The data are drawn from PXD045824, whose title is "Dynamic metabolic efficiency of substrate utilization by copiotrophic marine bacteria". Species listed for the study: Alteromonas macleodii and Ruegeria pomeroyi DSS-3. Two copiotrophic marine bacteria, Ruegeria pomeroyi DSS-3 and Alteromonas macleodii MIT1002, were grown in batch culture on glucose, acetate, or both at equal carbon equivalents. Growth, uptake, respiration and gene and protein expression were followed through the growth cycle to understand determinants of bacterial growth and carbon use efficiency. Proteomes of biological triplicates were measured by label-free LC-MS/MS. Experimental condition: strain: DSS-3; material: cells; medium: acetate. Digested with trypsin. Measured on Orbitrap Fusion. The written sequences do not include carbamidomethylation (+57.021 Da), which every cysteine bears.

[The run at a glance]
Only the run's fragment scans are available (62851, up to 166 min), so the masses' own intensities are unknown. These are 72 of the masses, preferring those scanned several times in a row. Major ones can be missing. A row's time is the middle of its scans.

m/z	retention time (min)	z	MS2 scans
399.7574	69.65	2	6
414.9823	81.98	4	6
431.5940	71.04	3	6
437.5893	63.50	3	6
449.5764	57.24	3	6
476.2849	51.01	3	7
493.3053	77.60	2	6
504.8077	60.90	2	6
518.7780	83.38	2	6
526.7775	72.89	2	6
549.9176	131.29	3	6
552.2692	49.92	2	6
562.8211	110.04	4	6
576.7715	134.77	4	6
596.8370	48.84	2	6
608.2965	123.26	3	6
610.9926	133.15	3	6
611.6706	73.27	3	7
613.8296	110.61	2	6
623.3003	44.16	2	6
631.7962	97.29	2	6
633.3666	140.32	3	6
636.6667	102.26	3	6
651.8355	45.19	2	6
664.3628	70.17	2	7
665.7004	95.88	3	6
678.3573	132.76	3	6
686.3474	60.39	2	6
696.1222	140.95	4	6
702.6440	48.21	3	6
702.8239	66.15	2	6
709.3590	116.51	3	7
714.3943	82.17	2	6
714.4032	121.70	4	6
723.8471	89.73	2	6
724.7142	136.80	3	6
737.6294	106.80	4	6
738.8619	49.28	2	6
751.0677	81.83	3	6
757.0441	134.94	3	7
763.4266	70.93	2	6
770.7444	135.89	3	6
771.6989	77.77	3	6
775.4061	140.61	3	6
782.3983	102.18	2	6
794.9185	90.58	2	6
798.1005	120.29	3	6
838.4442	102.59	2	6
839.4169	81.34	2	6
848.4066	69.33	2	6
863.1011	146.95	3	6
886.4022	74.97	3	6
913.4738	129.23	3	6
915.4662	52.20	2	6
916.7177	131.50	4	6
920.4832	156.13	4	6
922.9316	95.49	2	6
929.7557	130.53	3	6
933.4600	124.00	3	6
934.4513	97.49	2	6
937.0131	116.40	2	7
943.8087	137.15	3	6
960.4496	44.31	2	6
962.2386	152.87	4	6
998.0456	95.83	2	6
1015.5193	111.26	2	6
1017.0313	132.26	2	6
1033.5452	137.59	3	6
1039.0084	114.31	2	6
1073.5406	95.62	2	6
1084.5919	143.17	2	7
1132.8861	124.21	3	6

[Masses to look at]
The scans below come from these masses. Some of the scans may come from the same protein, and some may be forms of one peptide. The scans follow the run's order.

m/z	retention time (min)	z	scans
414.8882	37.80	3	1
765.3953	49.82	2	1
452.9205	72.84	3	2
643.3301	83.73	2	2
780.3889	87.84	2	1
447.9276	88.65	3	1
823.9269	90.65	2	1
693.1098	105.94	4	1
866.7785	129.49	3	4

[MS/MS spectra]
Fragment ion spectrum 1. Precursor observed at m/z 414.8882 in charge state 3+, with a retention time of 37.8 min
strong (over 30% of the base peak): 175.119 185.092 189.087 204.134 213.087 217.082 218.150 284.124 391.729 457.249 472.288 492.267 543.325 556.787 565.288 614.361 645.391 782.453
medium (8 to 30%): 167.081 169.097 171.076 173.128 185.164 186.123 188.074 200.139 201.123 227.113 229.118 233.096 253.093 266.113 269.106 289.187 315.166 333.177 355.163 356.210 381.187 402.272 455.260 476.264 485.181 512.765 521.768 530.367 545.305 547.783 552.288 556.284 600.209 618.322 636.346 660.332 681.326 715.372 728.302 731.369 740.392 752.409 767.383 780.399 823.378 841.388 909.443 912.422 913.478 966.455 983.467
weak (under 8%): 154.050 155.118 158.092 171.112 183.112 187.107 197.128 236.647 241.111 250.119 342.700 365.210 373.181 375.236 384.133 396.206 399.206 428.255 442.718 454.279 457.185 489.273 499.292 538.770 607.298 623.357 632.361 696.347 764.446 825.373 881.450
Sequence: LSEMHDKLAAK
Estimated probability: 99%
Alternatives: none
Protein: ABC transporter, ATP-binding protein (SPO2446, Q5LQP2)
Ions assigned: 218.150 = y2, 289.187 = y3, 402.272 = y4, 530.367 = y5, 645.391 = y6, 782.453 = y7, 391.729 = y7²⁺, 457.249 = y8²⁺, 521.768 = y9²⁺, 565.288 = y10²⁺, 201.123 = b2, 841.388 = b7, 200.139 = y2-H2O, 764.446 = y7-H2O, 512.765 = y9-H2O²⁺, 556.284 = y10-H2O²⁺, 183.112 = b2-H2O, 823.378 = b7-H2O, 173.128 = a2, 381.187 = int. HDK, 384.133 = int. MHD, 485.181 = int. SEMH
Likely interfering peptide: DPAAPTVR, 2+, precursor 413.72. Ions: 175.119 = y1, 213.087 = b2, 284.124 = b3, 355.163 = b4, 375.236 = y3, 472.288 = y4, 543.325 = y5, 614.361 = y6

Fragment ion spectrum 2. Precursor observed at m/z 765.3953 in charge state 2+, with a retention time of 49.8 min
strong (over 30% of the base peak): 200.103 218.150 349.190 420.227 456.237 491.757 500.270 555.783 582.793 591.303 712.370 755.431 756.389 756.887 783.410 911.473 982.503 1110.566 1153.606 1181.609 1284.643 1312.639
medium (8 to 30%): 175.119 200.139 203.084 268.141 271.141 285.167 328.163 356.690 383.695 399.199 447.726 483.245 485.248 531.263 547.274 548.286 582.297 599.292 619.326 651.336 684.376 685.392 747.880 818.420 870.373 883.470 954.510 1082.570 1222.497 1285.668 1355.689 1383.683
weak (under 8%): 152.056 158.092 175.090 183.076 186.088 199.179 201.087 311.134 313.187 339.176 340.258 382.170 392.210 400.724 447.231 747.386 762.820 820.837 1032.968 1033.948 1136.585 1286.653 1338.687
Sequence: QRAENLAQAQAMAK
Estimated probability: 99%
Alternatives: none
Protein: ABC transporter, ATP-binding protein (SPO2446, Q5LQP2)
Ions assigned: 218.150 = y2, 349.190 = y3, 420.227 = y4, 548.286 = y5, 619.326 = y6, 747.386 = y7, 818.420 = y8, 285.167 = b2, 485.248 = b4, 599.292 = b5, 712.370 = b6, 783.410 = b7, 392.210 = b7²⁺, 911.473 = b8, 456.237 = b8²⁺, 982.503 = b9, 491.757 = b9²⁺, 1110.566 = b10, 555.783 = b10²⁺, 1181.609 = b11, 591.303 = b11²⁺, 1312.639 = b12, 1383.683 = b13, 200.139 = y2-H2O, 531.263 = y5-NH3, 268.141 = b2-NH3, 339.176 = b3-NH3, 383.695 = b7-NH3²⁺, 447.231 = b8-H2O²⁺, 447.726 = b8-NH3²⁺, 483.245 = b9-NH3²⁺, 547.274 = b10-NH3²⁺, 582.297 = b11-H2O²⁺, 582.793 = b11-NH3²⁺, 684.376 = a6, 883.470 = a8, 954.510 = a9, 1082.570 = a10, 1153.606 = a11, 1284.643 = a12, 1355.689 = a13, 756.389 = precursor-H2O²⁺, 756.887 = precursor-NH3²⁺, 175.090 = int. AM-CO, 183.076 = int. AE-H2O, 200.103 = int. AQ, 201.087 = int. AE, 203.084 = int. AM, 271.141 = int. AQA, 313.187 = int. LAQ, 328.163 = int. QAQ, 399.199 = int. AQAQ

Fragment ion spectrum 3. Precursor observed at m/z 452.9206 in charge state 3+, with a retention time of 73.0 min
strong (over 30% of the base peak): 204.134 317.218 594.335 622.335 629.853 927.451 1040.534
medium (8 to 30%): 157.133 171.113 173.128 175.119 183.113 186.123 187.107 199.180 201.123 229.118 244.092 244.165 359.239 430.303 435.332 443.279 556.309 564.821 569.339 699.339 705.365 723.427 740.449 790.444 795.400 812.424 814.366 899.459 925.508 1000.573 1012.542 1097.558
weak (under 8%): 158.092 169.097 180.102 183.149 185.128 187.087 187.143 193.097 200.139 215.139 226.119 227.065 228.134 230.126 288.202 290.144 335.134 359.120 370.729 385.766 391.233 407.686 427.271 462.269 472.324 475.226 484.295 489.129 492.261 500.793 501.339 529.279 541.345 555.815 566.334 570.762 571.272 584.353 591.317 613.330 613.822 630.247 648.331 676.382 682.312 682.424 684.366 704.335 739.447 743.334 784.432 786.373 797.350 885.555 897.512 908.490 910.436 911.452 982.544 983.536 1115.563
Sequence: IDQDDRIALLGK
Estimated probability: 99%
Alternatives: none
Protein: ABC transporter, ATP-binding protein (SPO2446, Q5LQP2)
Ions assigned: 204.134 = y2, 317.218 = y3, 430.303 = y4, 501.339 = y5, 385.766 = y7²⁺, 885.555 = y8, 443.279 = y8²⁺, 1000.573 = y9, 500.793 = y9²⁺, 564.821 = y10²⁺, 622.335 = y11²⁺, 229.118 = b2, 743.334 = b6, 927.451 = b8, 1040.534 = b9, 186.123 = y2-H2O, 187.107 = y2-NH3, 555.815 = y10-H2O²⁺, 556.309 = y10-NH3²⁺, 613.330 = y11-H2O²⁺, 613.822 = y11-NH3²⁺, 201.123 = a2, 899.459 = a8, 1012.542 = a9, 157.133 = int. IA-CO, 171.113 = int. LG, 185.128 = int. IA, 244.092 = int. DQ, 359.120 = int. DQD

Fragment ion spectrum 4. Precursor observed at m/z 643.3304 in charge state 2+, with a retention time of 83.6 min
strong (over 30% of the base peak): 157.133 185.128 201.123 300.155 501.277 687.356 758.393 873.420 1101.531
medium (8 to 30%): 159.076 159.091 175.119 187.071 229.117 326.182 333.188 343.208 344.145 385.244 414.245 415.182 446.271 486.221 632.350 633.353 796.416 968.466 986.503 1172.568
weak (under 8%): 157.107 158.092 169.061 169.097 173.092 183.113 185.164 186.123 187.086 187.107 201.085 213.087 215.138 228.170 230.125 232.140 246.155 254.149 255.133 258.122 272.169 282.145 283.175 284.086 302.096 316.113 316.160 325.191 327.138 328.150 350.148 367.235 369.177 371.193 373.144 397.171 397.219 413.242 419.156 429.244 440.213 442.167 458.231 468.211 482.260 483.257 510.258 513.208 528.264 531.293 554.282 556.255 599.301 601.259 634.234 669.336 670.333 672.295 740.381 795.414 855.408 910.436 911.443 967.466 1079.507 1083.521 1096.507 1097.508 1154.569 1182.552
Sequence: LADIDAWSAPAR
Estimated probability: 99%
Alternatives: none
Protein: ABC transporter, ATP-binding protein (SPO2446, Q5LQP2)
Ions assigned: 175.119 = y1, 246.155 = y2, 343.208 = y3, 414.245 = y4, 501.277 = y5, 687.356 = y6, 758.393 = y7, 873.420 = y8, 986.503 = y9, 1101.531 = y10, 1172.568 = y11, 185.128 = b2, 300.155 = b3, 413.242 = b4, 528.264 = b5, 599.301 = b6, 157.107 = y1-H2O, 158.092 = y1-NH3, 326.182 = y3-NH3, 397.219 = y4-NH3, 670.333 = y6-NH3, 740.381 = y7-H2O, 855.408 = y8-H2O, 1083.521 = y10-H2O, 282.145 = b3-H2O, 510.258 = b5-H2O, 157.133 = a2, 385.244 = a4, 159.076 = int. SA, 169.097 = int. AP, 201.123 = int. DI-CO, 229.117 = int. DI, 258.122 = int. AW, 344.145 = int. DID, 415.182 = int. ADID, 159.091 = immonium W
Likely interfering peptide: DAEGDYWITGR, 2+, precursor 641.79. Ions: 187.071 = b2, 232.140 = y2, 316.113 = b3, 333.188 = y3, 446.271 = y4, 632.350 = y5, 795.414 = y6, 910.436 = y7, 967.466 = y8, 1096.507 = y9

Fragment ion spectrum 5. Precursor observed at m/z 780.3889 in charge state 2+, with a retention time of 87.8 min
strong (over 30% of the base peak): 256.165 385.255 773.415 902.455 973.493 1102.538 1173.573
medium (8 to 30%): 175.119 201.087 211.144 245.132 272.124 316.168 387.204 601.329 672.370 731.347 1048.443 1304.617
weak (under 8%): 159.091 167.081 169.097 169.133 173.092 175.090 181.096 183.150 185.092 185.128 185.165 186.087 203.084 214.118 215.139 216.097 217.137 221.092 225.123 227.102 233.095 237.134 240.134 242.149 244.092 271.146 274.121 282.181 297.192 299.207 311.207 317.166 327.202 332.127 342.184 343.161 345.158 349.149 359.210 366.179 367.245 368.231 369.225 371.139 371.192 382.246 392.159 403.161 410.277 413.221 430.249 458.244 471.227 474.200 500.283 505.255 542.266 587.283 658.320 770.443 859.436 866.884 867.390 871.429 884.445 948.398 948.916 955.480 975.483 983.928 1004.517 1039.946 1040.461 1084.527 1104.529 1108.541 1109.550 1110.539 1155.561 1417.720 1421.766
Sequence: AALMAEAETATDPIR
Estimated probability: 99%
Alternatives: none
Protein: ABC transporter, ATP-binding protein (SPO2446, Q5LQP2)
Ions assigned: 175.119 = y1, 385.255 = y3, 500.283 = y4, 601.329 = y5, 672.370 = y6, 773.415 = y7, 902.455 = y8, 973.493 = y9, 1102.538 = y10, 1173.573 = y11, 1304.617 = y12, 256.165 = b3, 387.204 = b4, 458.244 = b5, 587.283 = b6, 658.320 = b7, 367.245 = y3-H2O, 368.231 = y3-NH3, 884.445 = y8-H2O, 955.480 = y9-H2O, 1084.527 = y10-H2O, 1155.561 = y11-H2O, 359.210 = a4, 430.249 = a5, 173.092 = int. TA, 175.090 = int. MA-CO, 183.150 = int. PI-CO, 185.128 = int. AL, 201.087 = int. AE, 203.084 = int. MA, 211.144 = int. PI, 217.137 = int. LM-CO, 245.132 = int. LM, 272.124 = int. AEA, 316.168 = int. ALM, 332.127 = int. MAE, 403.161 = int. MAEA

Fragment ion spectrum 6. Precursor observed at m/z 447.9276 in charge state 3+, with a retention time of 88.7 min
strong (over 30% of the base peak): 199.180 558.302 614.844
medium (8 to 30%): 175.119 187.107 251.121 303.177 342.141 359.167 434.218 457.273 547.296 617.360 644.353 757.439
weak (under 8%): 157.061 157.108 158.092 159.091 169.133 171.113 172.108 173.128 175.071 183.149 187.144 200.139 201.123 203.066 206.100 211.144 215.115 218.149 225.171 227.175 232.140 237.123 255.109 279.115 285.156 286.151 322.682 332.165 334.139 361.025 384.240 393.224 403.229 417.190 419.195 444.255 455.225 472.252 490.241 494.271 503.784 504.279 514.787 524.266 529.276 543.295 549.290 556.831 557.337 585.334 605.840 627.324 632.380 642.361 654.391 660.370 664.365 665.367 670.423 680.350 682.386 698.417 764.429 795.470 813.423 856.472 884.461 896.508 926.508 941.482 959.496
Sequence: LLSDRLPLMAGR
Estimated probability: 99%
Alternatives: none
Protein: ABC transporter, ATP-binding protein (SPO2446, Q5LQP2)
Ions assigned: 175.119 = y1, 232.140 = y2, 303.177 = y3, 434.218 = y4, 547.296 = y5, 644.353 = y6, 322.682 = y6²⁺, 757.439 = y7, 457.273 = y8²⁺, 514.787 = y9²⁺, 558.302 = y10²⁺, 614.844 = y11²⁺, 227.175 = b2, 585.334 = b5, 698.417 = b6, 795.470 = b7, 157.108 = y1-H2O, 158.092 = y1-NH3, 215.115 = y2-NH3, 286.151 = y3-NH3, 417.190 = y4-NH3, 627.324 = y6-NH3, 896.508 = y8-NH3, 605.840 = y11-H2O²⁺, 199.180 = a2, 557.337 = a5, 670.423 = a6, 173.128 = int. LS-CO, 175.071 = int. SD-CO, 183.149 = int. LP-CO, 201.123 = int. LS, 203.066 = int. SD, 211.144 = int. LP, 359.167 = int. SDR, 472.252 = int. LSDR

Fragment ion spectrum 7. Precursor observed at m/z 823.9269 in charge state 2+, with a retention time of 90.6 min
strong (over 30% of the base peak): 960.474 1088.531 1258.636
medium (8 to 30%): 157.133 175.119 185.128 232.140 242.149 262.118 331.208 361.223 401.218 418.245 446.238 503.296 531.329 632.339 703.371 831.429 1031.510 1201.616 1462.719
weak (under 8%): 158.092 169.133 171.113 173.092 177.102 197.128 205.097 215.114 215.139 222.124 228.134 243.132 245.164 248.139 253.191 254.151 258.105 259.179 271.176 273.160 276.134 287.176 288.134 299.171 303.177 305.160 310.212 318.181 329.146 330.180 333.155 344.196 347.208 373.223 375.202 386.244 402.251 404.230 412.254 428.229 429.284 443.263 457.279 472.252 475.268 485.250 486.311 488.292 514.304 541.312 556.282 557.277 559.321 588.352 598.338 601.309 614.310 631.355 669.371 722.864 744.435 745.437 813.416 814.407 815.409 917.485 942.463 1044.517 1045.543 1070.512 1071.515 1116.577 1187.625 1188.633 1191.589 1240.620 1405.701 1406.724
Sequence: LAGFGLGAEQAETAVGR
Estimated probability: 99%
Alternatives: none
Protein: ABC transporter, ATP-binding protein (SPO2446, Q5LQP2)
Ions assigned: 175.119 = y1, 232.140 = y2, 331.208 = y3, 503.296 = y5, 632.339 = y6, 703.371 = y7, 831.429 = y8, 960.474 = y9, 1031.510 = y10, 1088.531 = y11, 1201.616 = y12, 601.309 = y12²⁺, 1258.636 = y13, 1405.701 = y14, 1462.719 = y15, 185.128 = b2, 242.149 = b3, 446.238 = b5, 559.321 = b6, 158.092 = y1-NH3, 215.114 = y2-NH3, 813.416 = y8-H2O, 814.407 = y8-NH3, 942.463 = y9-H2O, 1070.512 = y11-H2O, 1240.620 = y13-H2O, 722.864 = y15-H2O²⁺, 428.229 = b5-H2O, 541.312 = b6-H2O, 598.338 = b7-H2O, 669.371 = b8-H2O, 157.133 = a2, 418.245 = a5, 531.329 = a6, 815.409 = precursor-NH3²⁺, 171.113 = int. GL, 173.092 = int. TA, 177.102 = int. GF-CO, 205.097 = int. GF, 228.134 = int. GLG, 258.105 = int. EQ, 262.118 = int. GFG, 276.134 = int. AGF, 299.171 = int. GLGA, 318.181 = int. FGL, 329.146 = int. AEQ, 333.155 = int. AGFG, 375.202 = int. GFGL, 1071.515 = y11-H2O isotope

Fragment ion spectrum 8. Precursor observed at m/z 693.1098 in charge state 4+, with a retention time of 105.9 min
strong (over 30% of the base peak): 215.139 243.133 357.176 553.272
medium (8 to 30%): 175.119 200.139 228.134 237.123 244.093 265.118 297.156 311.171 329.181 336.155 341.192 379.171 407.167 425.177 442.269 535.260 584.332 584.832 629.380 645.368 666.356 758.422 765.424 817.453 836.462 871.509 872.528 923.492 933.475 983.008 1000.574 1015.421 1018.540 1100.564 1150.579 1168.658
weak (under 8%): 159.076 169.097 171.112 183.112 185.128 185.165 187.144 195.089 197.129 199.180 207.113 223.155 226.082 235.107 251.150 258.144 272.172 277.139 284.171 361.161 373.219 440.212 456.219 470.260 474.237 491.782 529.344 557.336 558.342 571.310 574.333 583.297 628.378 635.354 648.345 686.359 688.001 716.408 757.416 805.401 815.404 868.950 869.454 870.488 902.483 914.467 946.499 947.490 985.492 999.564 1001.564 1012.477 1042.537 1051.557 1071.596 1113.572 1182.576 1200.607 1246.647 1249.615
Sequence: IENITYAVEGRPLFDGASAVIPDGHK
Estimated probability: 99%
Alternatives: none
Protein: ABC transporter, ATP-binding protein (SPO2446, Q5LQP2)
Ions assigned: 284.171 = y2, 341.192 = y3, 456.219 = y4, 553.272 = y5, 277.139 = y5²⁺, 666.356 = y6, 765.424 = y7, 836.462 = y8, 923.492 = y9, 1051.557 = y11, 868.950 = y17²⁺, 933.475 = y18²⁺, 983.008 = y19²⁺, 1150.579 = y22²⁺, 243.133 = b2, 357.176 = b3, 470.260 = b4, 571.310 = b5, 805.401 = b7, 1246.647 = b11, 535.260 = y5-H2O, 648.345 = y6-H2O, 1100.564 = b21-NH3²⁺, 215.139 = a2, 329.181 = a3, 159.076 = int. AS, 171.112 = int. AV, 195.089 = int. GH, 200.139 = int. NI-CO, 207.113 = int. YA-CO, 226.082 = int. EN-H2O, 228.134 = int. NI, 235.107 = int. YA, 237.123 = int. TY-CO, 244.093 = int. EN, 258.144 = int. SAV, 265.118 = int. TY, 336.155 = int. TYA, 407.167 = int. PDGH, 869.454 = y17²⁺ isotope

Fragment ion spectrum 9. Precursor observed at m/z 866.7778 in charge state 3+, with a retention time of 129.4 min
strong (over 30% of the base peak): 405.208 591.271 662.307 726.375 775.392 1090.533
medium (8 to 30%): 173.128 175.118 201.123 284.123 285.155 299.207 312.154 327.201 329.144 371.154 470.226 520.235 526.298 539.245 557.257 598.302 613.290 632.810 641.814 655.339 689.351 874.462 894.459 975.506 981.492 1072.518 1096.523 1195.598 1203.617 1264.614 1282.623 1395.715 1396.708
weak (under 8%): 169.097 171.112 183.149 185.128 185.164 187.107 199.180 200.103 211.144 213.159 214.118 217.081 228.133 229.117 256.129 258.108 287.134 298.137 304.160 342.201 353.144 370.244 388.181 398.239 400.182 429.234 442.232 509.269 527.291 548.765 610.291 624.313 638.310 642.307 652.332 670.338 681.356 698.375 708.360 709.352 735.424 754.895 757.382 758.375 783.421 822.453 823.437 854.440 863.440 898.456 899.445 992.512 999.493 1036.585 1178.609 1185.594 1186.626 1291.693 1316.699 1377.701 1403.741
Sequence: IGGVAQEAPASDVSLIDTVLAADTER
Estimated probability: 99%
Alternatives: none
Protein: ABC transporter, ATP-binding protein (SPO2446, Q5LQP2)
Ions assigned: 175.118 = y1, 304.160 = y2, 405.208 = y3, 520.235 = y4, 591.271 = y5, 662.307 = y6, 775.392 = y7, 874.462 = y8, 975.506 = y9, 1090.533 = y10, 1203.617 = y11, 1316.699 = y12, 1403.741 = y13, 171.112 = b2, 228.133 = b3, 327.201 = b4, 398.239 = b5, 526.298 = b6, 655.339 = b7, 726.375 = b8, 894.459 = b10, 981.492 = b11, 1096.523 = b12, 1195.598 = b13, 1282.623 = b14, 1395.715 = b15, 287.134 = y2-NH3, 388.181 = y3-NH3, 757.382 = y7-H2O, 1072.518 = y10-H2O, 509.269 = b6-NH3, 638.310 = b7-NH3, 708.360 = b8-H2O, 709.352 = b8-NH3, 1264.614 = b14-H2O, 1377.701 = b15-H2O, 299.207 = a4, 370.244 = a5, 169.097 = int. AP, 173.128 = int. SL-CO, 185.128 = int. LA, 185.164 = int. VL-CO, 187.107 = int. VS, 200.103 = int. AQ, 201.123 = int. SL, 213.159 = int. VL, 214.118 = int. GGV, 217.081 = int. DT, 229.117 = int. ID, 256.129 = int. PAS, 258.108 = int. QE, 285.155 = int. GGVA, 298.137 = int. EAP, 329.144 = int. AQE, 342.201 = int. LID, 371.154 = int. PASD, 400.182 = int. AQEA, 429.234 = int. SLID, 470.226 = int. PASDV, 557.257 = int. PASDVS, 1396.708 = b15 isotope

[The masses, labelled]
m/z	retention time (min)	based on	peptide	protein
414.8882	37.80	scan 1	LSEMHDKLAAK	ABC transporter, ATP-binding protein (Q5LQP2)
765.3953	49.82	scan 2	QRAENLAQAQAMAK	ABC transporter, ATP-binding protein (Q5LQP2)
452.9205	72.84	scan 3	IDQDDRIALLGK	ABC transporter, ATP-binding protein (Q5LQP2)
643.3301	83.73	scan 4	LADIDAWSAPAR	ABC transporter, ATP-binding protein (Q5LQP2)
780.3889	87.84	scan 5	AALMAEAETATDPIR	ABC transporter, ATP-binding protein (Q5LQP2)
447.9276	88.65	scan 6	LLSDRLPLMAGR	ABC transporter, ATP-binding protein (Q5LQP2)
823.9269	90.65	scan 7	LAGFGLGAEQAETAVGR	ABC transporter, ATP-binding protein (Q5LQP2)
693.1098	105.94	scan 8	IENITYAVEGRPLFDGASAVIPDGHK	ABC transporter, ATP-binding protein (Q5LQP2)
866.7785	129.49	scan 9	IGGVAQEAPASDVSLIDTVLAADTER	ABC transporter, ATP-binding protein (Q5LQP2)

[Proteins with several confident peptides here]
- Scans 1, 2, 3, 4, 5, 6, 7, 8 and 9: 9 peptides of ABC transporter, ATP-binding protein (SPO2446, Q5LQP2). These scans cover residues 4-29, 66-106, 114-125, 234-247, 332-343, 354-365, 411-427 and 557-567 of its 616 residues.